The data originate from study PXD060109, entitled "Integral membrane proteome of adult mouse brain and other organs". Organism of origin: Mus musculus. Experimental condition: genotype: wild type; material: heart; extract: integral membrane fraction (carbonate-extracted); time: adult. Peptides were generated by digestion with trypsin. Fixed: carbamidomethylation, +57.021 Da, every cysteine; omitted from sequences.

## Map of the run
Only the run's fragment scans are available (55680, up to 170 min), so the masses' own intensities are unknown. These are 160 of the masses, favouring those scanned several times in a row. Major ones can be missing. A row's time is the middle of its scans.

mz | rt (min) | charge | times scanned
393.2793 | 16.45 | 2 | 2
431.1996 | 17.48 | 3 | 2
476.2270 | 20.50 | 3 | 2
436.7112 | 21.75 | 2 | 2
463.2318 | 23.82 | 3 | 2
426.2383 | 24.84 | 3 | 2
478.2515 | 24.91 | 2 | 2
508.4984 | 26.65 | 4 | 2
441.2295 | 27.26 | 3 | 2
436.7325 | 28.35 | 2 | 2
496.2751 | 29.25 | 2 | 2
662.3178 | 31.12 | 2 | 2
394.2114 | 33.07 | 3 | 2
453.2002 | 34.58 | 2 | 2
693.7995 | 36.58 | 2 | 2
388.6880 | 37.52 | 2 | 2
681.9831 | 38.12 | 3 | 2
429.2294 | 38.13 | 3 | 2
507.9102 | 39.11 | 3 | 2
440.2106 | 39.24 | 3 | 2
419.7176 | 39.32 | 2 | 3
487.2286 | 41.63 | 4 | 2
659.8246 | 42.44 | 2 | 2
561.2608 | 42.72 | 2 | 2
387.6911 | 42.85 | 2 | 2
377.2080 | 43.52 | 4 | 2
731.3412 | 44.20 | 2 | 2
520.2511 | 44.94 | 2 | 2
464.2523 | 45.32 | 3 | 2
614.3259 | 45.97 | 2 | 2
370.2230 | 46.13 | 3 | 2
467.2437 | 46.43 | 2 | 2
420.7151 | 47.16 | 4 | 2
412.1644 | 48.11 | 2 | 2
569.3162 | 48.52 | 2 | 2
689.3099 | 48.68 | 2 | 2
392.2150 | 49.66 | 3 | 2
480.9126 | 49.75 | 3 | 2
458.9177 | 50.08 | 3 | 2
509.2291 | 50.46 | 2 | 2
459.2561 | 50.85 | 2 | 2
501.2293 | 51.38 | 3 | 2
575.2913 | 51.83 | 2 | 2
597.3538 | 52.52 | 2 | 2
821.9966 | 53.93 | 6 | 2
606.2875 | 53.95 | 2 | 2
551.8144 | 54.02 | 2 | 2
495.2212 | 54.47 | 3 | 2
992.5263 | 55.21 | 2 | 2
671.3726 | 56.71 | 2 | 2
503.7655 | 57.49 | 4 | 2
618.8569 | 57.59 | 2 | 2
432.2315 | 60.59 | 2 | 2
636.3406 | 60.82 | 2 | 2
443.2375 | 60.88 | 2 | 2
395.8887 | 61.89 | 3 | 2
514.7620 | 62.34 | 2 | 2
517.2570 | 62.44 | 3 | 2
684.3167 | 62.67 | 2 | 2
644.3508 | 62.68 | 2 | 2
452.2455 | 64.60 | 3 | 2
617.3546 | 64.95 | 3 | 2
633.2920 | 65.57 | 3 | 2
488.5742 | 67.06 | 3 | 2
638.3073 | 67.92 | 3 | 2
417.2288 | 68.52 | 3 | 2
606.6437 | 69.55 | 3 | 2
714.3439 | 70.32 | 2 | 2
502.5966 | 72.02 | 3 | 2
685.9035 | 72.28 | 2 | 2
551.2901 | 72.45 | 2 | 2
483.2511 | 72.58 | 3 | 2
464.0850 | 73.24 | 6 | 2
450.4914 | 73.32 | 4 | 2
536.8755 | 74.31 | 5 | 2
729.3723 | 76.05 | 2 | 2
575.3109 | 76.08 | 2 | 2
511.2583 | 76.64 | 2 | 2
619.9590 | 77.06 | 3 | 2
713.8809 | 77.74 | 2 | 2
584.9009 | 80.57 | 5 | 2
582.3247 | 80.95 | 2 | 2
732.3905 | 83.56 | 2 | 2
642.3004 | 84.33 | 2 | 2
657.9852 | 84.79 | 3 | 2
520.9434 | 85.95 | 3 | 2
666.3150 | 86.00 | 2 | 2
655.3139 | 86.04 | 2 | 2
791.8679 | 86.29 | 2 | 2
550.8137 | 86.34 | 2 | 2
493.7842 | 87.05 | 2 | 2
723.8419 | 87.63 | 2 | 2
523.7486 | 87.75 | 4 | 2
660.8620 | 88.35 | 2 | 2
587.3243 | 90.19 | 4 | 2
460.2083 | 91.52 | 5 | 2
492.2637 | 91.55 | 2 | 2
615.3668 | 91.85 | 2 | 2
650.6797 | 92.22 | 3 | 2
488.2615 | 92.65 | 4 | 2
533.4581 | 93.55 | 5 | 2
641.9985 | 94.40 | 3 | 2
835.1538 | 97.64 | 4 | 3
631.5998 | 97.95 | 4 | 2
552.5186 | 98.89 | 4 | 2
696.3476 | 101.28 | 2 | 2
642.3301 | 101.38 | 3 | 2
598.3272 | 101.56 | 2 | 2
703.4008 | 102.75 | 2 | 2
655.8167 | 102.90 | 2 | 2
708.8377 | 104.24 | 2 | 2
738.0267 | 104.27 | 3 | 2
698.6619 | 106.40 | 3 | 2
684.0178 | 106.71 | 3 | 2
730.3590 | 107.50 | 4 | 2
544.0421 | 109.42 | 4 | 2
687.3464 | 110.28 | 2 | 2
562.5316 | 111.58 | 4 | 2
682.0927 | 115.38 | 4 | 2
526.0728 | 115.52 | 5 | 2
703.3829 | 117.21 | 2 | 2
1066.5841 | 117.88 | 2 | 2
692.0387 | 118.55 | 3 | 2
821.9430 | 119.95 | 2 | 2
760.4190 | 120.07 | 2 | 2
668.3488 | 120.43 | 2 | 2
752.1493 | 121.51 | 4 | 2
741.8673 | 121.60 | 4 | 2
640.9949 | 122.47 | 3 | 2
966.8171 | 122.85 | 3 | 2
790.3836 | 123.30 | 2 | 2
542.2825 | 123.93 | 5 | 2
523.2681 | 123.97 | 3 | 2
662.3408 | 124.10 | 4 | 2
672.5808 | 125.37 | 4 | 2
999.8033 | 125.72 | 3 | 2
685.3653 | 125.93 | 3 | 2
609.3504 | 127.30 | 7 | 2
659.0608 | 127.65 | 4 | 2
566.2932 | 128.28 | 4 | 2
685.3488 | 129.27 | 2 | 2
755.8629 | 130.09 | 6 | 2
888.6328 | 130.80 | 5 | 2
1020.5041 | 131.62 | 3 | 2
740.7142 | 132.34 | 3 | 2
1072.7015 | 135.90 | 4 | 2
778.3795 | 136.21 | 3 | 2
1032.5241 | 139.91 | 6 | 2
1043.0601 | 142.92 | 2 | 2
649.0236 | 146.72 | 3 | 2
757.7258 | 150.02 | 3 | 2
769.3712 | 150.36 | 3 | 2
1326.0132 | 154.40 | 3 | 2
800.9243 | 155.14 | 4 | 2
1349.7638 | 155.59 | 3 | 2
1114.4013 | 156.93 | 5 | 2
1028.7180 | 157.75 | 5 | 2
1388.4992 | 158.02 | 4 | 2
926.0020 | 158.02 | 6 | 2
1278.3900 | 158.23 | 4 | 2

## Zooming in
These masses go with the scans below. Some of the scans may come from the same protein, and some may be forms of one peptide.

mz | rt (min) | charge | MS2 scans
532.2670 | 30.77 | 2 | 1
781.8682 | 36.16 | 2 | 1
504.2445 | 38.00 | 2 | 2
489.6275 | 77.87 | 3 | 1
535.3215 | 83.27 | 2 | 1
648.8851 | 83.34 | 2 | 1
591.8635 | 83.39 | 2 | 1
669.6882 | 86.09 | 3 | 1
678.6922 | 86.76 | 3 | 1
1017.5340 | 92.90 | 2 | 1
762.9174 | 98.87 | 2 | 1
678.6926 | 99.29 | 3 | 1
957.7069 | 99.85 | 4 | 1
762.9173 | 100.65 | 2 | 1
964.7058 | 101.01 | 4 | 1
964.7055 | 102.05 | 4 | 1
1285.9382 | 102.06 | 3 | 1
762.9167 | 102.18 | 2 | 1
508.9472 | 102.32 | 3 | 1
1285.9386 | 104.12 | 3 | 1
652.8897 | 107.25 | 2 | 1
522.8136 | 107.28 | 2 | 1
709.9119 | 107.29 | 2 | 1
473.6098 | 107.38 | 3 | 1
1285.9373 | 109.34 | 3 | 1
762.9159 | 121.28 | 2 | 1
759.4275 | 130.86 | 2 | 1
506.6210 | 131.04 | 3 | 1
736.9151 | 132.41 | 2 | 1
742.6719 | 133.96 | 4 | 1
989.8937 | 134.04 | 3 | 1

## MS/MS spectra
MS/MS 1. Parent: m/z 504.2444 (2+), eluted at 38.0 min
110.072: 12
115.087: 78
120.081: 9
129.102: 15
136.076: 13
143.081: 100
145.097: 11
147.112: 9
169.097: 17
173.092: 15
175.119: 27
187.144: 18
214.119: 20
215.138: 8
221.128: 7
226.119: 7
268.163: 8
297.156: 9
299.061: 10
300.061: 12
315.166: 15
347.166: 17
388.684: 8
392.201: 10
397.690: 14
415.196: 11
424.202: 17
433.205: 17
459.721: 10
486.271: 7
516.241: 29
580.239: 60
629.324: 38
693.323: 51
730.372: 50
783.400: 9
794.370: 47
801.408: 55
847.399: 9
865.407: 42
Peak assignments: b2 at 143.08, a2 at 115.09, y4 at 580.24, y7-CH4SO at 801.41, y5 at 693.32, y6-CH4SO at 730.37, y6 at 794.37, y7 at 865.41, y5-CH4SO at 629.32, y4-CH4SO at 516.24, y1 at 175.12, b3 at 214.12, TL-CO internal at 187.14, y5²⁺ at 347.17, y7-H2O²⁺ at 424.20, y3 at 433.21, b4 at 315.17, AT internal at 173.09, y6²⁺ at 397.69, AT-CO internal at 145.10, y3-H2O at 415.20, y8-H2O²⁺ at 459.72, b4-H2O at 297.16, y7-H2O at 847.40, TL internal at 215.14, y6-H2O²⁺ at 388.68
Putative IDs: {"AAATLM[Oxidation]T[Formyl]ER": "90%"}
Source protein: Band 3 anion transport protein (Slc4a1, P04919)

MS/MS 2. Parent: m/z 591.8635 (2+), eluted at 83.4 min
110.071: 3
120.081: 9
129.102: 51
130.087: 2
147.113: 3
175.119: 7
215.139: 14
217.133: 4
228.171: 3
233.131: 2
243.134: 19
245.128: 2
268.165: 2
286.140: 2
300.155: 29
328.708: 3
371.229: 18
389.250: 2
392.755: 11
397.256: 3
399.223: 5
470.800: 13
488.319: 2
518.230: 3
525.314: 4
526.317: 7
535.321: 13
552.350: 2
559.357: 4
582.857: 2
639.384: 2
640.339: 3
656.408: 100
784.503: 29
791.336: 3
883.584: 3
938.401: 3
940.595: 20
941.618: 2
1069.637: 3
Peak assignments: y6 at 656.41, b3 at 300.16, y7 at 784.50, y9 at 940.60, b2 at 243.13, a4 at 371.23, a2 at 215.14, y10²⁺ at 535.32, y9²⁺ at 470.80, y7²⁺ at 392.76, y1 at 175.12, y10-H2O²⁺ at 526.32, b4 at 399.22, y5 at 559.36, y10 at 1069.64, y6²⁺ at 328.71, VK internal at 228.17, y3 at 389.25, PAV internal at 268.17, EGV internal at 286.14, p-H2O²⁺ at 582.86, y6-NH3 at 639.38, y4 at 488.32
Putative IDs: {"LEGVKPAVLTR": "99%"}
Source protein: Band 3 anion transport protein (Slc4a1, P04919)

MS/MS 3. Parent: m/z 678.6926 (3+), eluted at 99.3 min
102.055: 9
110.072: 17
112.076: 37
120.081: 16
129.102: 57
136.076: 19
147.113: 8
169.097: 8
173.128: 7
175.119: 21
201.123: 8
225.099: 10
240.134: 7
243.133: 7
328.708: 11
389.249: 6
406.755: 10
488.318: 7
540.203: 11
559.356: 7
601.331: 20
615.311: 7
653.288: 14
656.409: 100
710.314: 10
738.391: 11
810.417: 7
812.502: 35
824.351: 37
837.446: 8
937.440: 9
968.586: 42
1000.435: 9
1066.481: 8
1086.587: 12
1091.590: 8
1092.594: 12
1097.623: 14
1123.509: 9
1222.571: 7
Relative to scan 2, this peptide measures about 851.34 Da heavier. Shared peaks include that scan's y1, y3, y4, y5, y6 and y6²⁺.
Peak assignments: y6 at 656.41, y9 at 968.59, b8 at 824.35, y7 at 812.50, y1 at 175.12, imm(H) at 110.07, y10 at 1097.62, b6 at 653.29, b5 at 540.20, y6²⁺ at 328.71, y7²⁺ at 406.76, b2 at 225.10, b7 at 710.31, b11 at 1123.51, imm(E) at 102.06, b9 at 937.44, PA internal at 169.10, b10 at 1066.48, b12 at 1222.57, y4 at 488.32, y5 at 559.36, LE internal at 243.13, y3 at 389.25
Putative IDs: {"SHAEDLGNLEGVK[Formyl]PAVLTR": "90%"}
Source protein: Band 3 anion transport protein (Slc4a1, P04919)

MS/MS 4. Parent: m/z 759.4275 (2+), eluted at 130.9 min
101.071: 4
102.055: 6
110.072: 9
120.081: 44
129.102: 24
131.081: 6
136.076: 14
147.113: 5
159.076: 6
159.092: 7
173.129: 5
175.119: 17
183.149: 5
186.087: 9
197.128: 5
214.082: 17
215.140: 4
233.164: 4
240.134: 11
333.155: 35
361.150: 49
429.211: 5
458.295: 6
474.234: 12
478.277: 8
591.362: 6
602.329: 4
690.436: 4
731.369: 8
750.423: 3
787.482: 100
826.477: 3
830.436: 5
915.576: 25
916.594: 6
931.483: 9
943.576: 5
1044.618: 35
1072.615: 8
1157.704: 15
Peak assignments: y7 at 787.48, b3 at 361.15, imm(F) at 120.08, y9 at 1044.62, a3 at 333.16, y8 at 915.58, b2 at 214.08, y1 at 175.12, y10 at 1157.70, b4 at 474.23, a2 at 186.09, y4 at 478.28, b6 at 731.37, y5 at 591.36, imm(E) at 102.06, y8²⁺ at 458.30, PV internal at 197.13, y6 at 690.44, p-H2O²⁺ at 750.42
Putative IDs: {"[Formyl]-ANFLEKPVLGFVR": "85%", "something else": "15%"}
Source protein: Band 3 anion transport protein (Slc4a1, P04919)

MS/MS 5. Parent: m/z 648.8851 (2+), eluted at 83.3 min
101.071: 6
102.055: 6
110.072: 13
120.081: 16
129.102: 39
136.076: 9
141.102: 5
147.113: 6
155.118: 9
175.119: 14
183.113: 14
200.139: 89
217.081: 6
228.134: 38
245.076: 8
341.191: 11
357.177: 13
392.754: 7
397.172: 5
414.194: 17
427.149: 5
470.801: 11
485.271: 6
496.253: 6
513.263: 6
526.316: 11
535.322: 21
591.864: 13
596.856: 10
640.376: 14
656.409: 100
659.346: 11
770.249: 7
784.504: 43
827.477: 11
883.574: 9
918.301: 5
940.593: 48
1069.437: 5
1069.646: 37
Compared with scan 2, this peptide measures about 114.04 Da heavier. Recurring here: that scan's y1, y6, y7, y7²⁺, y9, y9²⁺, y10 and y10²⁺. Shifted by that mass: that scan's b2 to 357.18 (b3 here), b3 to 414.19 (b4 here), b4 to 513.26 (b5 here).
Peak assignments: y6 at 656.41, a2 at 200.14, y9 at 940.59, y7 at 784.50, b2 at 228.13, y10 at 1069.65, y10²⁺ at 535.32, b4 at 414.19, p-NH3²⁺ at 640.38, y1 at 175.12, b3 at 357.18, y11²⁺ at 591.86, y10-H2O²⁺ at 526.32, y9²⁺ at 470.80, y8 at 883.57, y7²⁺ at 392.75, b5 at 513.26, imm(E) at 102.06, a5 at 485.27, b4-NH3 at 397.17
Putative IDs: {"NLEGVKPAVLTR": "99%"}
Source protein: Band 3 anion transport protein (Slc4a1, P04919)

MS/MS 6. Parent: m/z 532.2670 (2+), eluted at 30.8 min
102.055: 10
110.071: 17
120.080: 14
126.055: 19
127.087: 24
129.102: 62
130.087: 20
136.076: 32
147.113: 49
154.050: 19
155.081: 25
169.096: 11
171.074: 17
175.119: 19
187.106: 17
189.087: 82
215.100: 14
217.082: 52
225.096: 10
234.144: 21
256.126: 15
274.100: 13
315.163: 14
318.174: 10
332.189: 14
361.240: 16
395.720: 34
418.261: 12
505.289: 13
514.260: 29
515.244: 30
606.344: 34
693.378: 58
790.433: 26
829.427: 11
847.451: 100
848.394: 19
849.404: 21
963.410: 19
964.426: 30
Peak assignments: y9 at 847.45, a2 at 189.09, y1-H2O at 129.10, y7 at 693.38, b2 at 217.08, y1 at 147.11, y6 at 606.34, y8²⁺ at 395.72, y8 at 790.43, GP internal at 155.08, GP-CO internal at 127.09, y1-NH3 at 130.09, y3 at 361.24, y5 at 505.29, b3 at 274.10, y4 at 418.26, y9-H2O at 829.43, imm(E) at 102.06
Putative IDs: {"SEGPSTSGTLK": "99%"}
Source protein: Band 3 anion transport protein (Slc4a1, P04919)

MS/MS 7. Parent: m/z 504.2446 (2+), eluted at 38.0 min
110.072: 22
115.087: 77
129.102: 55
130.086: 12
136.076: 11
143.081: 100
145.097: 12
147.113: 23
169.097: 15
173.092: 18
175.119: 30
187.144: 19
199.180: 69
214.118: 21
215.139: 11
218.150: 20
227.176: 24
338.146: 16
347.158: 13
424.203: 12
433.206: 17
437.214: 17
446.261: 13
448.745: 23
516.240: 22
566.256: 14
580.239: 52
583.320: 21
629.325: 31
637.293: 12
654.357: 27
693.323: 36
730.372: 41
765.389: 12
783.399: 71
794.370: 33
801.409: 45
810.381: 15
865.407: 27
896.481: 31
The same precursor as scan 1 and at about the same time. Recurring here: scan 1's b2, b3, y1, y3, y4, y5, y6 and y7.
Peak assignments: b2 at 143.08, a2 at 115.09, y4 at 580.24, y7-CH4SO at 801.41, y6-CH4SO at 730.37, y5 at 693.32, y6 at 794.37, y5-CH4SO at 629.33, y1 at 175.12, y7 at 865.41, y4-CH4SO at 516.24, b3 at 214.12, y3 at 433.21, y7-H2O²⁺ at 424.20
Putative IDs: {"AAATLM[Oxidation]T[Formyl]ER": "90%"}
Source protein: Band 3 anion transport protein (Slc4a1, P04919)

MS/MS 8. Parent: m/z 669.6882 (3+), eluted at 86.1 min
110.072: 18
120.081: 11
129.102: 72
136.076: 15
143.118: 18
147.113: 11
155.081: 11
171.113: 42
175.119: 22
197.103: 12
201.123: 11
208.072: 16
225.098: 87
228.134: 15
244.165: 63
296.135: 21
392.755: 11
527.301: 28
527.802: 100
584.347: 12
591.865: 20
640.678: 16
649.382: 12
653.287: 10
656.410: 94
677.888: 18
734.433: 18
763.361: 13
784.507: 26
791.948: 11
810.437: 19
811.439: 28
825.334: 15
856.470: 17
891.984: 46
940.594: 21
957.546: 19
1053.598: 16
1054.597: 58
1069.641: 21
Against scan 3, this peptide measures about 27.01 Da lighter. The peaks in common include scan 3's b2, b6, y1 and y6.
Peak assignments: y6 at 656.41, b2 at 225.10, y17²⁺ at 891.98, LG internal at 171.11, y7 at 784.51, y1 at 175.12, y10 at 1069.64, y9 at 940.59, b3 at 296.14, y11²⁺ at 591.87, LG-CO internal at 143.12, y14²⁺ at 734.43, imm(H) at 110.07, y13²⁺ at 677.89, y16²⁺ at 856.47, y18³⁺ at 640.68, b8 at 825.33, y12²⁺ at 649.38, a2 at 197.10, y15²⁺ at 791.95, y7²⁺ at 392.76, b6 at 653.29
Putative IDs: {"SHAEDLGN[Deamidated]LEGVKPAVLTR": "99%"}
Source protein: Band 3 anion transport protein (Slc4a1, P04919)

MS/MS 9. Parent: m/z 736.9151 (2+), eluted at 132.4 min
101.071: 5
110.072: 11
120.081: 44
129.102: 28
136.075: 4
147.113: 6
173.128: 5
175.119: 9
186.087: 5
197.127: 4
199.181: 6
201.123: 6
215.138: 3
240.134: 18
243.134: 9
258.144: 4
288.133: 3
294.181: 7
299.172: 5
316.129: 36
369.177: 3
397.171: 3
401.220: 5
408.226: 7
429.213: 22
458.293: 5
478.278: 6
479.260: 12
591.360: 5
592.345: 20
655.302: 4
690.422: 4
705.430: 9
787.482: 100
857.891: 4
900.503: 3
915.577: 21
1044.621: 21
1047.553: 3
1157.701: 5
Peak assignments: y7 at 787.48, imm(F) at 120.08, b3 at 316.13, b4 at 429.21, y8 at 915.58, y9 at 1044.62, EK-H2O internal at 240.13, LE internal at 243.13, y1 at 175.12, y4 at 478.28, y5 at 591.36, a4 at 401.22, y8²⁺ at 458.29, y10 at 1157.70, y6 at 690.42, PV internal at 197.13, EK internal at 258.14, a3 at 288.13, LE-CO internal at 215.14
Putative IDs: {"AN[Ammonia-loss]FLEKPVLGFVR": "45%", "something else": "55%"}
Source protein: Band 3 anion transport protein (Slc4a1, P04919), if the peptide is right

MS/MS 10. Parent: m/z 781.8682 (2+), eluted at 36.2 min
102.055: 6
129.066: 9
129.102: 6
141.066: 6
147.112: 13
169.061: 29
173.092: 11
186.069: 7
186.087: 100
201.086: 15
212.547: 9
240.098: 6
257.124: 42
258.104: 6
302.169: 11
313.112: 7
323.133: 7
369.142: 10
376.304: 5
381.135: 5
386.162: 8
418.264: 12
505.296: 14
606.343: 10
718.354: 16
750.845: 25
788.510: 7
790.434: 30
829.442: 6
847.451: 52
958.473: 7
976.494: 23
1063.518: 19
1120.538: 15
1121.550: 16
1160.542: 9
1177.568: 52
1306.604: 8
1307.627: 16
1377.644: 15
Compared with scan 6, the neutral mass is about 499.20 Da heavier. The peaks in common include that scan's y1, y4, y5, y6, y8 and y9.
Peak assignments: b2 at 186.09, y13 at 1177.57, y9 at 847.45, b3 at 257.12, y8 at 790.43, b2-NH3 at 169.06, y10 at 976.49, y11 at 1063.52, y12 M+1 at 1121.55, AE internal at 201.09, y12 at 1120.54, y15 at 1377.64, y5 at 505.30, y1 at 147.11, y4 at 418.26, AE-CO internal at 173.09, y6 at 606.34, b4-NH3 at 369.14, y13-NH3 at 1160.54, y14 at 1306.60, b4 at 386.16, y10-H2O at 958.47, y9-H2O at 829.44, y1-H2O at 129.10, imm(E) at 102.06, b3-NH3 at 240.10
Putative IDs: {"GQAEGGSEGPSTSGTLK": "99%"}
Source protein: Band 3 anion transport protein (Slc4a1, P04919)

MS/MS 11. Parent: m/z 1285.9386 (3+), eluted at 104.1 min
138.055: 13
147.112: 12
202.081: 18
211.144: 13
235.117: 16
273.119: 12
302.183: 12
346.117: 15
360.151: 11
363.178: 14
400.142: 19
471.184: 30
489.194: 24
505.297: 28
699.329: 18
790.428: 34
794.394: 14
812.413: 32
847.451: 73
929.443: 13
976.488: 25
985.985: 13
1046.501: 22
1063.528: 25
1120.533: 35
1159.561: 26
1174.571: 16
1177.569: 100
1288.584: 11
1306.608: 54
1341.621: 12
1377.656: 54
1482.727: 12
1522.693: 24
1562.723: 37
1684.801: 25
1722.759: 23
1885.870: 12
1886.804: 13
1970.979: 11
Against scan 10, the neutral mass is about 2293.07 Da heavier. Shared peaks include that scan's y8, y9, y10, y11, y12, y13, y14 and y15.
Peak assignments: y13 at 1177.57, y9 at 847.45, y15 at 1377.66, y14 at 1306.61, y17 at 1562.72, y12 at 1120.53, y8 at 790.43, b9 at 812.41, b6-H2O at 471.18, y5 at 505.30, y13-H2O at 1159.56, y10 at 976.49, y11 at 1063.53, b6 at 489.19, y29²⁺ at 1522.69, y18 at 1722.76, y11-NH3 at 1046.50, b8 at 699.33, b3 at 202.08, b12 at 1174.57, PH internal at 235.12, CGQ internal at 346.12, b9-H2O at 794.39, PHQ internal at 363.18, b19²⁺ at 985.99, PL internal at 211.14, b18²⁺ at 929.44, b4 at 273.12, y1 at 147.11, y26²⁺ at 1341.62, b15-NH3 at 1482.73, b19 at 1970.98, y14-H2O at 1288.58, b5 at 360.15
Putative IDs: {"SGGASEPLLPHQPS[Formyl]LETQLYCGQAEGGSEGPSTSGTLK": "65%", "SGGASEPLLPHQPSLET[Formyl]QLYCGQAEGGSEGPSTSGTLK": "20%", "something else": "15%"}
The doubt is over which residue is modified.
Source protein: Band 3 anion transport protein (Slc4a1, P04919)

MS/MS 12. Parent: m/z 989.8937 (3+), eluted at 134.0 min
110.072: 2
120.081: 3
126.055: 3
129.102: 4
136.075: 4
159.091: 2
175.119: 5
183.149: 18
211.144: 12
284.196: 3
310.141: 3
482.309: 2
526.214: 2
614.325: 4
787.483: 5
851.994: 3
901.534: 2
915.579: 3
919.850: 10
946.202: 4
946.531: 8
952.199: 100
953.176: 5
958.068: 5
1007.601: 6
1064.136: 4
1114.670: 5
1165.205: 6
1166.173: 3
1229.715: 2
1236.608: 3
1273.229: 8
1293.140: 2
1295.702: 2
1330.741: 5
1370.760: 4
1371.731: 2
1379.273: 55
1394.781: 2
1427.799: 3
Compared with scan 4, this peptide measures about 1449.82 Da heavier. The peaks in common include that scan's y1, y7 and y8.
Peak assignments: y26³⁺ at 952.20, y25²⁺ at 1379.27, a2 at 183.15, b2 at 211.14, y25³⁺ at 919.85, y23²⁺ at 1273.23, y18²⁺ at 1007.60, y7 at 787.48, y1 at 175.12, y24²⁺ at 1330.74, y20²⁺ at 1114.67, y17²⁺ at 958.07, y25-NH3²⁺ at 1370.76, y19²⁺ at 1064.14, imm(F) at 120.08, PPD internal at 310.14, y15²⁺ at 851.99, y26²⁺ at 1427.80, y8 at 915.58, y22²⁺ at 1229.72, y16²⁺ at 901.53, PPDSE internal at 526.21
Putative IDs: {"IPPDSETTLVLVGRANFLEKPVLGFVR": "99%"}
Source protein: Band 3 anion transport protein (Slc4a1, P04919)

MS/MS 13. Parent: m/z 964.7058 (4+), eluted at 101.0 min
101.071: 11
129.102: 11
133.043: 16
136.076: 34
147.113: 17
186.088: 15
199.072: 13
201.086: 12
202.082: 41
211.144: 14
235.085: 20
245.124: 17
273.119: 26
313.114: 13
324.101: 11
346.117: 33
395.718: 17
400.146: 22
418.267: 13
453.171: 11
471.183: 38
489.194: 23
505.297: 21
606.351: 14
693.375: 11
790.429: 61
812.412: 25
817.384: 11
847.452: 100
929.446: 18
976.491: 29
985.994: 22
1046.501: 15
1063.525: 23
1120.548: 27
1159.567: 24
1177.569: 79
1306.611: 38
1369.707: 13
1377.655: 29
Peak assignments: none
Putative IDs: no reliable match

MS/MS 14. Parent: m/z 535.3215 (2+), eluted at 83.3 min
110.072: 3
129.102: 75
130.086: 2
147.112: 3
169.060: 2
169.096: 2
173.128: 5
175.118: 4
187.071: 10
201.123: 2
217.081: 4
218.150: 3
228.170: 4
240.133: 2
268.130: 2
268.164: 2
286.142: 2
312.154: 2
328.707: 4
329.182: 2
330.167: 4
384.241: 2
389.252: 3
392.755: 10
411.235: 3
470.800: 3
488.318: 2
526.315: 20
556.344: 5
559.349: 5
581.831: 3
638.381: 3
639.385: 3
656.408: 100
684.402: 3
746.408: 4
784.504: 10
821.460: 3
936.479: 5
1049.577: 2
Compared with scan 2, the neutral mass is about 113.08 Da lighter. Shared peaks include scan 2's y1, y3, y4, y6, y6²⁺, y7, y7²⁺ and y9²⁺. Shifted by that mass: that scan's b3 to 187.07 (b2 here), b4 to 286.14 (b3 here).
Peak assignments: y6 at 656.41, p-H2O²⁺ at 526.32, b2 at 187.07, y7²⁺ at 392.76, y7 at 784.50, y1 at 175.12, y6²⁺ at 328.71, VK internal at 228.17, y6-NH3 at 639.39, y3 at 389.25, y9²⁺ at 470.80, PA internal at 169.10, b3 at 286.14, y4 at 488.32, y7-NH3²⁺ at 384.24, b2-H2O at 169.06, PAV internal at 268.16, b3-H2O at 268.13
Putative IDs: {"EGVKPAVLTR": "99%"}
Source protein: Band 3 anion transport protein (Slc4a1, P04919)

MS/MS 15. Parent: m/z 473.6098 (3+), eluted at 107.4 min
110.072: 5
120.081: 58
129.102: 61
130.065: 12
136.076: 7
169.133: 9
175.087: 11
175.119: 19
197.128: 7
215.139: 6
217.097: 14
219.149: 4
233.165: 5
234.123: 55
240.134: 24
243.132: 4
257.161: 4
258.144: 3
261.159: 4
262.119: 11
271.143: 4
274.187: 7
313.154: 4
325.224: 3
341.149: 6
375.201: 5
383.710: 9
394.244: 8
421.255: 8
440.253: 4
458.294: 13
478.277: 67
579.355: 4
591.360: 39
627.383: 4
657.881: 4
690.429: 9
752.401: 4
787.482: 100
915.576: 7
Against scan 12, the neutral mass is about 1548.85 Da lighter. Shared peaks include scan 12's y1, y7 and y8.
Peak assignments: y7 at 787.48, y4 at 478.28, imm(F) at 120.08, a2 at 234.12, y5 at 591.36, EK-H2O internal at 240.13, y1 at 175.12, y8²⁺ at 458.29, b2 at 262.12, y6 at 690.43, PV-CO internal at 169.13, y7²⁺ at 394.24, y3 at 421.26, y8 at 915.58, PV internal at 197.13, y2 at 274.19, LE-CO internal at 215.14, FL-CO internal at 233.17, b3 at 375.20, y10²⁺ at 579.36, y2-NH3 at 257.16, LE internal at 243.13, FL internal at 261.16, KPV internal at 325.22, EK internal at 258.14
Putative IDs: {"NFLEKPVLGFVR": "99%"}
Source protein: Band 3 anion transport protein (Slc4a1, P04919)

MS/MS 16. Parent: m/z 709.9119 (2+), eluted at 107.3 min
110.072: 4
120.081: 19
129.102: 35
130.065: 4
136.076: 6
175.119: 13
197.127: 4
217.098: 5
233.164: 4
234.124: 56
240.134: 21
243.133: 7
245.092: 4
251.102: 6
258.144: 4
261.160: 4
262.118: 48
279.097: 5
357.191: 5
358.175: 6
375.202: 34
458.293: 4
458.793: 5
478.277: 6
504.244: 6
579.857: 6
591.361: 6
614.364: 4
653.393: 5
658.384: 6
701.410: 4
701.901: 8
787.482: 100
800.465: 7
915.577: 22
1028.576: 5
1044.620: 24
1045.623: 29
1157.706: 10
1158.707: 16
Same neutral mass as scan 15, in a different charge state and at about the same time. Shared peaks include scan 15's b2, b3, y1, y4, y5, y7, y8 and y8²⁺.
Peak assignments: y7 at 787.48, a2 at 234.12, b2 at 262.12, b3 at 375.20, y9 M+1 at 1045.62, y9 at 1044.62, y8 at 915.58, EK-H2O internal at 240.13, imm(F) at 120.08, y1 at 175.12, y10 at 1157.71, LE internal at 243.13, y4 at 478.28, y5 at 591.36, b3-NH3 at 358.18, b4 at 504.24, b3-H2O at 357.19, y8²⁺ at 458.29, b2-NH3 at 245.09, EK internal at 258.14, PV internal at 197.13, FL-CO internal at 233.16, FL internal at 261.16
Putative IDs: {"NFLEKPVLGFVR": "99%"}
Source protein: Band 3 anion transport protein (Slc4a1, P04919)

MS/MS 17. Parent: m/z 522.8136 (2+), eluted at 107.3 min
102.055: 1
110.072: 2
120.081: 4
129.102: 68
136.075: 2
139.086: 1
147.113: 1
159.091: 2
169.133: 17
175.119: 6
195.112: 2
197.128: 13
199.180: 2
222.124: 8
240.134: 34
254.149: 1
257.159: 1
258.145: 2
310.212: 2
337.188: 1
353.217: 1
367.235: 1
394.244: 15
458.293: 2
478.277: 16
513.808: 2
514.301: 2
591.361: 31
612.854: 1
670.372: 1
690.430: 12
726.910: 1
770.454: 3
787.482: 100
Against scan 15, the neutral mass is about 374.19 Da lighter. The peaks in common include that scan's y1, y4, y5, y6, y7, y7²⁺ and y8²⁺.
Peak assignments: y7 at 787.48, b2-H2O at 240.13, y5 at 591.36, PV-CO internal at 169.13, y4 at 478.28, y7²⁺ at 394.24, PV internal at 197.13, y6 at 690.43, y1 at 175.12, imm(F) at 120.08, y7-NH3 at 770.45, PVL internal at 310.21, y8²⁺ at 458.29, p-NH3²⁺ at 514.30, b2 at 258.15, p-H2O²⁺ at 513.81, y2-NH3 at 257.16, b3-H2O at 337.19, a1 at 102.06, PVLG internal at 367.24
Putative IDs: {"EKPVLGFVR": "99%"}
Source protein: Band 3 anion transport protein (Slc4a1, P04919)

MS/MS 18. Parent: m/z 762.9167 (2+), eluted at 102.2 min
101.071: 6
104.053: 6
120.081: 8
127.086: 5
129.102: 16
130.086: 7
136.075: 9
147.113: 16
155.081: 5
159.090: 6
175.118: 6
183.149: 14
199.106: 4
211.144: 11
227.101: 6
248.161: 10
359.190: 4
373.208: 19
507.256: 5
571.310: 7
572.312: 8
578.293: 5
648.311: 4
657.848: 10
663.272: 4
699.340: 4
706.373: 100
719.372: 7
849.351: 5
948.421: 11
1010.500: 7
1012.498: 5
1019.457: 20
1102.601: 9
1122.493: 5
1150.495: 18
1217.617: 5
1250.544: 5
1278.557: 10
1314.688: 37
Peak assignments: y13²⁺ at 706.37, y12 at 1314.69, a2 at 183.15, b2 at 211.14, y12²⁺ at 657.85, y10 at 1102.60, y1 at 175.12
Putative IDs: {"IPPDS[Formyl]ETTLVLVGR": "20%", "IPPDSET[Formyl]TLVLVGR": "10%", "IPPDSETT[Formyl]LVLVGR": "10%", "something else": "60%"}
The doubt is over which residue is modified.
Source protein: Band 3 anion transport protein (Slc4a1, P04919), if the peptide is right

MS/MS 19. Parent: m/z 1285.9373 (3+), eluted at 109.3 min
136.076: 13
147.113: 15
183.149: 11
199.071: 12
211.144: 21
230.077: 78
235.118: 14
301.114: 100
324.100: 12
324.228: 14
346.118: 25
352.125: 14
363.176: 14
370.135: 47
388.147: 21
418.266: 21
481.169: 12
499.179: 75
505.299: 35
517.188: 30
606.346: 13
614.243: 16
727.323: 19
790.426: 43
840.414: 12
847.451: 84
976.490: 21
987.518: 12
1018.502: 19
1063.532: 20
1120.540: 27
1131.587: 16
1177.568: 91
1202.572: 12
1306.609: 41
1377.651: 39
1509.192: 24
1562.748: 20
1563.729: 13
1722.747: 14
Relative to scan 10, the neutral mass is about 2293.07 Da heavier. Shared peaks include that scan's y8, y9, y10, y11, y12, y13, y14 and y15.
Peak assignments: b4 at 301.11, y13 at 1177.57, y9 at 847.45, b3 at 230.08, b6-H2O at 499.18, b5-H2O at 370.14, y8 at 790.43, y14 at 1306.61, y15 at 1377.65, y5 at 505.30, b6 at 517.19, y12 at 1120.54, CGQ internal at 346.12, b5 at 388.15, y4 at 418.27, y10 at 976.49, PL internal at 211.14, y17 at 1562.75, y11 at 1063.53, b8 at 727.32, b7 at 614.24, y1 at 147.11, PLL internal at 324.23, PH internal at 235.12, PHQ internal at 363.18, y18 at 1722.75, imm(Y) at 136.08, y6 at 606.35, b12 at 1202.57, b9 at 840.41, YC internal at 324.10, PL-CO internal at 183.15
Putative IDs: {"[Formyl]-SGGASEPLLPHQPSLETQLYCGQAEGGSEGPSTSGTLK": "85%", "S[Formyl]GGASEPLLPHQPSLETQLYCGQAEGGSEGPSTSGTLK": "5%"}
The doubt is over which residue is modified.
Source protein: Band 3 anion transport protein (Slc4a1, P04919)

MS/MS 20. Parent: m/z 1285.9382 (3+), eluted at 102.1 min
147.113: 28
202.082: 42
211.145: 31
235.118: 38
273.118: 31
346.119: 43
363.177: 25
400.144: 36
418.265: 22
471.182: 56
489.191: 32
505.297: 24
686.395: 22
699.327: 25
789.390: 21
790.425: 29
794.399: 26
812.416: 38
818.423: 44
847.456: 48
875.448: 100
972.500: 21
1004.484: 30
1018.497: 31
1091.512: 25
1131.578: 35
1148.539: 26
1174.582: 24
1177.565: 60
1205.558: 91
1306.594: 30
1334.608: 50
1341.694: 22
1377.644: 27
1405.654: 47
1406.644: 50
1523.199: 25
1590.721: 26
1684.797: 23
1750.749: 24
Same precursor as scan 19, but 7 min earlier. A modification may sit on another residue here, which would move the fragments between the two sites. Recurring here: scan 19's y1, y4 and y5.
Peak assignments: y9 at 875.45, y13 at 1205.56, b6-H2O at 471.18, y14 at 1334.61, y8 at 818.42, CGQ internal at 346.12, b3 at 202.08, b9 at 812.42, PH internal at 235.12, b6 at 489.19, b4 at 273.12, PL internal at 211.15, y10 at 1004.48, y1 at 147.11, b9-H2O at 794.40, y12 at 1148.54, y17 at 1590.72, PHQ internal at 363.18, b8 at 699.33, y11 at 1091.51, y18 at 1750.75, y5 at 505.30, b12 at 1174.58, PLLPHQ internal at 686.40, y4 at 418.27
Putative IDs: {"SGGASEPLLPHQPSLETQLYCGQAEGGSEGPS[Formyl]TSGTLK": "55%", "SGGASEPLLPHQPSLETQLYCGQAEGGSEGPST[Formyl]SGTLK": "30%", "something else": "15%"}
The doubt is over which residue is modified.
Source protein: Band 3 anion transport protein (Slc4a1, P04919)

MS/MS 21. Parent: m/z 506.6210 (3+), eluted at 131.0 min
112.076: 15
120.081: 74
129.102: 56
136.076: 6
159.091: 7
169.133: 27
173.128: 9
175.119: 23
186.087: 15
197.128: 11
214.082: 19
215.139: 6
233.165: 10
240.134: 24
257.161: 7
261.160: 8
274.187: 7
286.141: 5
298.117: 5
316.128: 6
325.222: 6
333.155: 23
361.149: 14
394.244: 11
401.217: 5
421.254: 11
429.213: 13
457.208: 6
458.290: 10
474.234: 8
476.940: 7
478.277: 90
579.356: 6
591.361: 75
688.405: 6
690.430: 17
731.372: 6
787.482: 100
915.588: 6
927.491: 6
Same neutral mass as scan 4, in a different charge state and at about the same time. Shared peaks include that scan's b4, b6, y1, y4, y5, y6, y7 and y8²⁺.
Peak assignments: y7 at 787.48, y4 at 478.28, y5 at 591.36, imm(F) at 120.08, PV-CO internal at 169.13, a3 at 333.16, y1 at 175.12, b2 at 214.08, y6 at 690.43, a2 at 186.09, b3 at 361.15, PV internal at 197.13, y7²⁺ at 394.24, y3 at 421.25, y8²⁺ at 458.29, FL-CO internal at 233.17, b4 at 474.23, FL internal at 261.16, y2 at 274.19, y2-NH3 at 257.16, y10²⁺ at 579.36, b6 at 731.37, b8 at 927.49, b4-NH3 at 457.21, KPV internal at 325.22
Putative IDs: {"[Formyl]-ANFLEKPVLGFVR": "85%", "something else": "15%"}
Source protein: Band 3 anion transport protein (Slc4a1, P04919)

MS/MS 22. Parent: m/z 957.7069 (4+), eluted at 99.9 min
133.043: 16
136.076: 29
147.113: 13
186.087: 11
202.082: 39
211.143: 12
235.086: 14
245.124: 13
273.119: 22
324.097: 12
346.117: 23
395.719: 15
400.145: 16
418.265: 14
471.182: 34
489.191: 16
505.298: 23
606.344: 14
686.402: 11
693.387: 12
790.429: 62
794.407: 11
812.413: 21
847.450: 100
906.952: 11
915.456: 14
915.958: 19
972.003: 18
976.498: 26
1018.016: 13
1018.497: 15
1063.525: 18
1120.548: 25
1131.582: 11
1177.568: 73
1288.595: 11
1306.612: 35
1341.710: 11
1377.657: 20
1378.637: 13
Against scan 19, this peptide measures about 27.99 Da lighter. Recurring here: that scan's y8, y9, y10, y11, y12, y13, y14 and y15. Moved by the same mass: that scan's b3 to 202.08, b4 to 273.12, b6 to 489.19, b9 to 812.41.
Peak assignments: y9 at 847.45, y13 at 1177.57, y8 at 790.43, b3 at 202.08, y14 at 1306.61, b6-H2O at 471.18, imm(Y) at 136.08, y10 at 976.50, y12 at 1120.55, CGQ internal at 346.12, y5 at 505.30, b4 at 273.12, b9 at 812.41, y15 at 1377.66, b18²⁺ M+1 at 915.96, b19²⁺ at 972.00, y11 at 1063.53, b6 at 489.19, imm(C(cam)) at 133.04, y8²⁺ at 395.72, b18²⁺ at 915.46, y6 at 606.34, y4 at 418.27, y1 at 147.11, a4 at 245.12, PL internal at 211.14, y14-H2O at 1288.60, PLLPHQ internal at 686.40, GQ internal at 186.09, b9-H2O at 794.41
Putative IDs: {"SGGASEPLLPHQPSLETQLYCGQAEGGSEGPSTSGTLK": "99%"}
Source protein: Band 3 anion transport protein (Slc4a1, P04919)

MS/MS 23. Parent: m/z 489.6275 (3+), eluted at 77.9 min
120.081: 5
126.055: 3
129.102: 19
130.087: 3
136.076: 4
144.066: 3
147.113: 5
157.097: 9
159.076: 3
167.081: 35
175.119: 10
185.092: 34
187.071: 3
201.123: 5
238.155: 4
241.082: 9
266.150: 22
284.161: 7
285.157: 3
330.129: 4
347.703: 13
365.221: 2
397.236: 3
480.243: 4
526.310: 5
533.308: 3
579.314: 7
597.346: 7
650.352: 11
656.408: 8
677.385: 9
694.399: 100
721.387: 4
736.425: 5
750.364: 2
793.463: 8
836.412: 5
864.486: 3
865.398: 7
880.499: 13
Peak assignments: y1 at 175.12, y13²⁺ at 677.39, y6 at 656.41, b8-H2O at 793.46, y10-H2O²⁺ at 526.31, b3 at 285.16, b8-H2O²⁺ at 397.24
Putative IDs: {"LGNLEGVKPAVLTR": "45%", "something else": "55%"}
Source protein: Band 3 anion transport protein (Slc4a1, P04919), if the peptide is right

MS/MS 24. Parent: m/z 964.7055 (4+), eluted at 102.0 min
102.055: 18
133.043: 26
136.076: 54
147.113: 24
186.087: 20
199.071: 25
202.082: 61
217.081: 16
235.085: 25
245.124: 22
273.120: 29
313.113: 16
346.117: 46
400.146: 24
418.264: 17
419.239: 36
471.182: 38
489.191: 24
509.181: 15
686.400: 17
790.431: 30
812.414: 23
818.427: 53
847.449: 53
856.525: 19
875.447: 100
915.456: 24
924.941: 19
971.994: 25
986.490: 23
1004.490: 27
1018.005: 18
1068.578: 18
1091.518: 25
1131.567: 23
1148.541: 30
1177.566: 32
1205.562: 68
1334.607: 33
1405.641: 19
Peak assignments: y9 at 875.45, y13 at 1205.56, b3 at 202.08, imm(Y) at 136.08, y8 at 818.43, CGQ internal at 346.12, b6-H2O at 471.18, y14 at 1334.61, y12 at 1148.54, b4 at 273.12, y10 at 1004.49, imm(C(cam)) at 133.04, SE-H2O internal at 199.07, y11 at 1091.52, b19²⁺ at 971.99, y1 at 147.11, b18²⁺ at 915.46, b6 at 489.19, b9 at 812.41, a4 at 245.12, GQ internal at 186.09, y15 at 1405.64, imm(E) at 102.06, y4 at 418.26, PLLPHQ internal at 686.40, SE internal at 217.08, YCGQ internal at 509.18
Putative IDs: {"SGGASEPLLPHQPSLETQLYCGQAEGGSEGPS[Formyl]TSGTLK": "15%", "SGGASEPLLPHQPSLETQLYCGQAEGGSEGPSTS[Formyl]GTLK": "15%", "SGGASEPLLPHQPSLETQLYCGQAEGGSEGPST[Formyl]SGTLK": "10%", "something else": "60%"}
The doubt is over which residue is modified.
Source protein: Band 3 anion transport protein (Slc4a1, P04919), if the peptide is right

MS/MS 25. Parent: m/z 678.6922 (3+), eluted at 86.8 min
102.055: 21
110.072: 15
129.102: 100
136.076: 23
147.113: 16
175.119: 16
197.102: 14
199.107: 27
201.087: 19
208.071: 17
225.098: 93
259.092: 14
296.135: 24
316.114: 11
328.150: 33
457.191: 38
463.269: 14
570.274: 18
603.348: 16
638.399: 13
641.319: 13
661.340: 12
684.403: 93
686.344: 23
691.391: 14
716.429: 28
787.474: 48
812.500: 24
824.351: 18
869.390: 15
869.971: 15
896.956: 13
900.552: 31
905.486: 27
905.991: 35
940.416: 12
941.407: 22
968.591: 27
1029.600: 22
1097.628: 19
The same precursor as scan 3, but 13 min earlier. A modification may sit on another residue here, which would move the fragments between the two sites. Shared peaks include scan 3's b2, b8, y1, y7, y9 and y10.
Peak assignments: y6 at 684.40, b2 at 225.10, y17²⁺ M+1 at 905.99, y17²⁺ at 905.49, y9 at 968.59, b3 at 296.14, y7 at 812.50, imm(E) at 102.06, y10 at 1097.63, b8 at 824.35, y1 at 175.12, imm(H) at 110.07, y16²⁺ at 869.97, a2 at 197.10, y13²⁺ at 691.39, AED internal at 316.11
Putative IDs: {"SHAEDLGNLEGVKPAVLT[Formyl]R": "85%", "something else": "15%"}
Source protein: Band 3 anion transport protein (Slc4a1, P04919)

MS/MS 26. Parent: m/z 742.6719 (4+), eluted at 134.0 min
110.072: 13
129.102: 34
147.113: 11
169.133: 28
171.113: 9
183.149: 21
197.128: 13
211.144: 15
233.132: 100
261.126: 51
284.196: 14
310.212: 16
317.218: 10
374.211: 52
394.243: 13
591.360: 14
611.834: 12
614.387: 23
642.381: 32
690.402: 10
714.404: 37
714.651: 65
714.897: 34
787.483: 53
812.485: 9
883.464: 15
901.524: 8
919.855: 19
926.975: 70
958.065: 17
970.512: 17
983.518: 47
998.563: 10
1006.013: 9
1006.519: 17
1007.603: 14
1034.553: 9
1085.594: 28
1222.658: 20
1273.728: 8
The same neutral mass as scan 12, at another charge and at about the same time. The peaks in common include that scan's b2, y7, y16²⁺, y17²⁺, y18²⁺ and y25³⁺.
Peak assignments: y26⁴⁺ M+1 at 714.65, y7 at 787.48, y26⁴⁺ at 714.40, y26⁴⁺ M+2 at 714.90, a2 at 183.15, y25³⁺ at 919.86, y17²⁺ at 958.07, b2 at 211.14, y5 at 591.36, y18²⁺ at 1007.60, y7²⁺ at 394.24, y16²⁺ at 901.52
Putative IDs: {"IPPDSETTLVLVGRANFLEKPVLGFVR": "60%", "something else": "40%"}
Source protein: Band 3 anion transport protein (Slc4a1, P04919), if the peptide is right

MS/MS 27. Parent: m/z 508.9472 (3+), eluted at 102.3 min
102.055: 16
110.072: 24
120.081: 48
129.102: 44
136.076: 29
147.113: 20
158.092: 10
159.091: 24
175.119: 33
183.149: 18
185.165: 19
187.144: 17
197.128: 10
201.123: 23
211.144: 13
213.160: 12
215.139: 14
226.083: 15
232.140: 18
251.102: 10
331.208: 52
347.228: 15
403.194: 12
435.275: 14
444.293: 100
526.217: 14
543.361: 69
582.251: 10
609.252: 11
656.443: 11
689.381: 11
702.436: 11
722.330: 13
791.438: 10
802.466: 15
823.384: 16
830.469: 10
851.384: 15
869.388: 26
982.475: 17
Peak assignments: y4 at 444.29, y5 at 543.36, y3 at 331.21, y1 at 175.12, b8 at 869.39, LV-CO internal at 185.17, a2 at 183.15, y2 at 232.14, b9 at 982.48, imm(E) at 102.06, b8-H2O at 851.38, PPDSE internal at 526.22, b7-H2O at 722.33, b2 at 211.14, LV internal at 213.16, y6 at 656.44, y1-NH3 at 158.09
Putative IDs: {"IPPDSETT[Formyl]LVLVGR": "35%", "IPPDS[Formyl]ETTLVLVGR": "25%", "IPPDSET[Formyl]TLVLVGR": "15%", "[Formyl]-IPPDSETTLVLVGR": "10%"}
The doubt is over which residue is modified.
Source protein: Band 3 anion transport protein (Slc4a1, P04919)

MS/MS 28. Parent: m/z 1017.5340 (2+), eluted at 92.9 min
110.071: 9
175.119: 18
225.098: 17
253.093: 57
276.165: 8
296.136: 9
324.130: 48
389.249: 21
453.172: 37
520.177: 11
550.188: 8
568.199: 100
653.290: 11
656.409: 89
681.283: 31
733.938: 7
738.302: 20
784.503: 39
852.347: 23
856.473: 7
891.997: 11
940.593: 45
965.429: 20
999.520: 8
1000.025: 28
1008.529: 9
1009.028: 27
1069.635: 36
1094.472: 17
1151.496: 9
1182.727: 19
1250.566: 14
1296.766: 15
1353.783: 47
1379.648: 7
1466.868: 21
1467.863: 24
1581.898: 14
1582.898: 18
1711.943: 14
Same neutral mass as scan 3, in a different charge state, but 6 min earlier. A modification may sit on another residue here, which would move the fragments between the two sites. The peaks in common include scan 3's y1, y3 and y6.
Peak assignments: b5 at 568.20, y6 at 656.41, b2 at 253.09, b3 at 324.13, y13 at 1353.78, y9 at 940.59, y7 at 784.50, b4 at 453.17, y10 at 1069.64, b6 at 681.28, p-NH3²⁺ at 1009.03, y14 M+1 at 1467.86, b8 at 852.35, y3 at 389.25, y14 at 1466.87, b9 at 965.43, b7 at 738.30, y11 at 1182.73, y15 M+1 at 1582.90, y1 at 175.12, a2 at 225.10, b10 at 1094.47, y12 at 1296.77, b12 at 1250.57, y15 at 1581.90, a6 at 653.29, b11 at 1151.50, p-H2O²⁺ at 1008.53, a3 at 296.14, imm(H) at 110.07, y2 at 276.17, b5-H2O at 550.19, y14²⁺ at 733.94
Putative IDs: {"[Formyl]-SHAEDLGNLEGVKPAVLTR": "80%", "S[Formyl]HAEDLGNLEGVKPAVLTR": "10%"}
The doubt is over which residue is modified.
Source protein: Band 3 anion transport protein (Slc4a1, P04919)

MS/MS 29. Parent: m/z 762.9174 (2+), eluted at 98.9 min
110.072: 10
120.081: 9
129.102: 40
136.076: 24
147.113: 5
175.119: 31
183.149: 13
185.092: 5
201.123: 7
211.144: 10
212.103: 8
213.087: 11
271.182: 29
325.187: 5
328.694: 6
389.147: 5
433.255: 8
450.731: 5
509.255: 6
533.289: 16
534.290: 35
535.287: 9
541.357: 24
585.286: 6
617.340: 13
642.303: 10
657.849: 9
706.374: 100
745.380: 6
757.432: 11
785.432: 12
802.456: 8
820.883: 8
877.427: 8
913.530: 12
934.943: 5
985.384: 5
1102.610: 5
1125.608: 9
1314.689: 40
Peak assignments: y13²⁺ at 706.37, y12 at 1314.69, y1 at 175.12, a2 at 183.15, b2 at 211.14, y12²⁺ at 657.85, y10 at 1102.61
Putative IDs: {"IPPDS[Formyl]ETTLVLVGR": "20%", "IPPDSET[Formyl]TLVLVGR": "10%", "IPPDSETT[Formyl]LVLVGR": "10%", "something else": "60%"}
The doubt is over which residue is modified.
Source protein: Band 3 anion transport protein (Slc4a1, P04919), if the peptide is right

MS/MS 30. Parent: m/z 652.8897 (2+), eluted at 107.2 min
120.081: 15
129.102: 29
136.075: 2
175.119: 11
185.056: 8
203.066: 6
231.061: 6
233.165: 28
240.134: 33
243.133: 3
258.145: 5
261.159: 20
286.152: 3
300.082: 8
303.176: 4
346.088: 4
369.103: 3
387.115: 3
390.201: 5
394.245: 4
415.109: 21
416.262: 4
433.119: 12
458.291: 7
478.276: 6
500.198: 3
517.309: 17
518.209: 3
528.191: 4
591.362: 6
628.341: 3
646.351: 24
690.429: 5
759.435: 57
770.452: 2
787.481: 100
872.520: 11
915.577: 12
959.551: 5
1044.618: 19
Compared with scan 15, this peptide measures about 114.04 Da lighter. Recurring here: that scan's y1, y4, y5, y6, y7, y7²⁺, y8 and y8²⁺. Moved by the same mass: scan 15's b3 to 261.16 (b2 here).
Peak assignments: y7 at 787.48, EK-H2O internal at 240.13, a2 at 233.17, b2 at 261.16, y9 at 1044.62, imm(F) at 120.08, y8 at 915.58, y1 at 175.12, y8²⁺ at 458.29, y5 at 591.36, y4 at 478.28, b3 at 390.20, EK internal at 258.15, y6 at 690.43, y7²⁺ at 394.25, LE internal at 243.13, y7-NH3 at 770.45
Putative IDs: {"FLEKPVLGFVR": "99%"}
Source protein: Band 3 anion transport protein (Slc4a1, P04919)

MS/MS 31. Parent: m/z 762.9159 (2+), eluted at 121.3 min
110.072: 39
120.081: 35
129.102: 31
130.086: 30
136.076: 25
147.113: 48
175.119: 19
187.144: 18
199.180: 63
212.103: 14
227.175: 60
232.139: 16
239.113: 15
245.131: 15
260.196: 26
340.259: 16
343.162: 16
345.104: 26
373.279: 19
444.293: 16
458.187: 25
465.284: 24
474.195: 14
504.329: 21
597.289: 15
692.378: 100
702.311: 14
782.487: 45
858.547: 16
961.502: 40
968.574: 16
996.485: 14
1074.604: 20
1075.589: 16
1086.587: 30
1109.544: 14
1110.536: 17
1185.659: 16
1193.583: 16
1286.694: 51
Peak assignments: y13²⁺ at 692.38, y12 at 1286.69, y1 at 175.12, y8 at 858.55, y4 at 444.29, y2 at 232.14
Putative IDs: {"[Formyl]-IPPDSETTLVLVGR": "90%"}
Source protein: Band 3 anion transport protein (Slc4a1, P04919)

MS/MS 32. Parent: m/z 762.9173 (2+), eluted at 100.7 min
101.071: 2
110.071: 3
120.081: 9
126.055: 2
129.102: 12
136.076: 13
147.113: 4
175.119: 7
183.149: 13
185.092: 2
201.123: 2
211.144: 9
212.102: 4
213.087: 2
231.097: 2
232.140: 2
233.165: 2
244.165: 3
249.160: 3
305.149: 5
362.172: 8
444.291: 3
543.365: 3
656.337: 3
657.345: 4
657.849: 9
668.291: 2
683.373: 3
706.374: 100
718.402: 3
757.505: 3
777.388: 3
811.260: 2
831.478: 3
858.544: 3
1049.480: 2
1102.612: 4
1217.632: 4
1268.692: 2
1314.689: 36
The same precursor as scan 31, but 21 min earlier. A modification may sit on another residue here, which would move the fragments between the two sites. The peaks in common include scan 31's y1, y2, y4 and y8.
Peak assignments: y13²⁺ at 706.37, y12 at 1314.69, a2 at 183.15, y12²⁺ at 657.85, b2 at 211.14, y1 at 175.12, y10 at 1102.61, y11 at 1217.63, y5 at 543.37, y4 at 444.29, y8 at 858.54, y7 at 757.51, PD internal at 213.09, ET internal at 231.10, PD-CO internal at 185.09, y2 at 232.14
Putative IDs: {"IPPDS[Formyl]ETTLVLVGR": "85%", "something else": "15%"}
Source protein: Band 3 anion transport protein (Slc4a1, P04919)

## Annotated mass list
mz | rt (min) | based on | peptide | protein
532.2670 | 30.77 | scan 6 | SEGPSTSGTLK | Slc4a1
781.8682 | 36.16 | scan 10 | GQAEGGSEGPSTSGTLK | Slc4a1
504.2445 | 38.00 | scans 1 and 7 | AAATLM[Oxidation]T[Formyl]ER | Slc4a1
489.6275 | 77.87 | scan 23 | LGNLEGVKPAVLTR (only a guess) | Slc4a1, if the peptide is right
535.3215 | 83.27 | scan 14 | EGVKPAVLTR | Slc4a1
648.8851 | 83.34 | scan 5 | NLEGVKPAVLTR | Slc4a1
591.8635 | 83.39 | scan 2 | LEGVKPAVLTR | Slc4a1
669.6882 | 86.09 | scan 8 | SHAEDLGN[Deamidated]LEGVKPAVLTR | Slc4a1
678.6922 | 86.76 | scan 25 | SHAEDLGNLEGVKPAVLT[Formyl]R | Slc4a1
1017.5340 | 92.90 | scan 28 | [Formyl]-SHAEDLGNLEGVKPAVLTR (site uncertain) | Slc4a1
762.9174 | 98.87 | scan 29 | IPPDS[Formyl]ETTLVLVGR (only a guess) | Slc4a1, if the peptide is right
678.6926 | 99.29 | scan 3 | SHAEDLGNLEGVK[Formyl]PAVLTR | Slc4a1
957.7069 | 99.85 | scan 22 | SGGASEPLLPHQPSLETQLYCGQAEGGSEGPSTSGTLK | Slc4a1
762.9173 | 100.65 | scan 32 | IPPDS[Formyl]ETTLVLVGR | Slc4a1
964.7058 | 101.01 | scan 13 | unknown | -
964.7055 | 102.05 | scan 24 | SGGASEPLLPHQPSLETQLYCGQAEGGSEGPS[Formyl]TSGTLK (only a guess) | Slc4a1, if the peptide is right
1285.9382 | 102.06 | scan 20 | SGGASEPLLPHQPSLETQLYCGQAEGGSEGPS[Formyl]TSGTLK (site uncertain) | Slc4a1
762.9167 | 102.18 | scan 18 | IPPDS[Formyl]ETTLVLVGR (only a guess) | Slc4a1, if the peptide is right
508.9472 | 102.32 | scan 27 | IPPDSETT[Formyl]LVLVGR (site uncertain) | Slc4a1
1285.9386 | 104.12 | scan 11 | SGGASEPLLPHQPS[Formyl]LETQLYCGQAEGGSEGPSTSGTLK (site uncertain) | Slc4a1
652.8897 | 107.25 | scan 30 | FLEKPVLGFVR | Slc4a1
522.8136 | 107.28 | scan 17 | EKPVLGFVR | Slc4a1
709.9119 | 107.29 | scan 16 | NFLEKPVLGFVR | Slc4a1
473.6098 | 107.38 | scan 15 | NFLEKPVLGFVR | Slc4a1
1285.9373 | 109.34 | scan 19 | [Formyl]-SGGASEPLLPHQPSLETQLYCGQAEGGSEGPSTSGTLK (site uncertain) | Slc4a1
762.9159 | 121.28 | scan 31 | [Formyl]-IPPDSETTLVLVGR | Slc4a1
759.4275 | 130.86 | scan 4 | [Formyl]-ANFLEKPVLGFVR | Slc4a1
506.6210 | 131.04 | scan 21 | [Formyl]-ANFLEKPVLGFVR | Slc4a1
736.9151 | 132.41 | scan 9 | AN[Ammonia-loss]FLEKPVLGFVR (only a guess) | Slc4a1, if the peptide is right
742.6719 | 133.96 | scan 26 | IPPDSETTLVLVGRANFLEKPVLGFVR (uncertain) | Slc4a1, if the peptide is right
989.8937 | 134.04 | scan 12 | IPPDSETTLVLVGRANFLEKPVLGFVR | Slc4a1

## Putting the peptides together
- Scans 1, 2, 3, 4, 5, 6, 7, 8, 10, 11, 12, 14, 15, 16, 17, 19, 20, 21, 22, 25, 27, 28, 30, 31 and 32: 14 peptides of Band 3 anion transport protein (Slc4a1, P04919). These scans cover residues 176-259 and 297-305 of its 929 residues. Scans 9, 18, 23, 24, 26 and 29 may belong here too.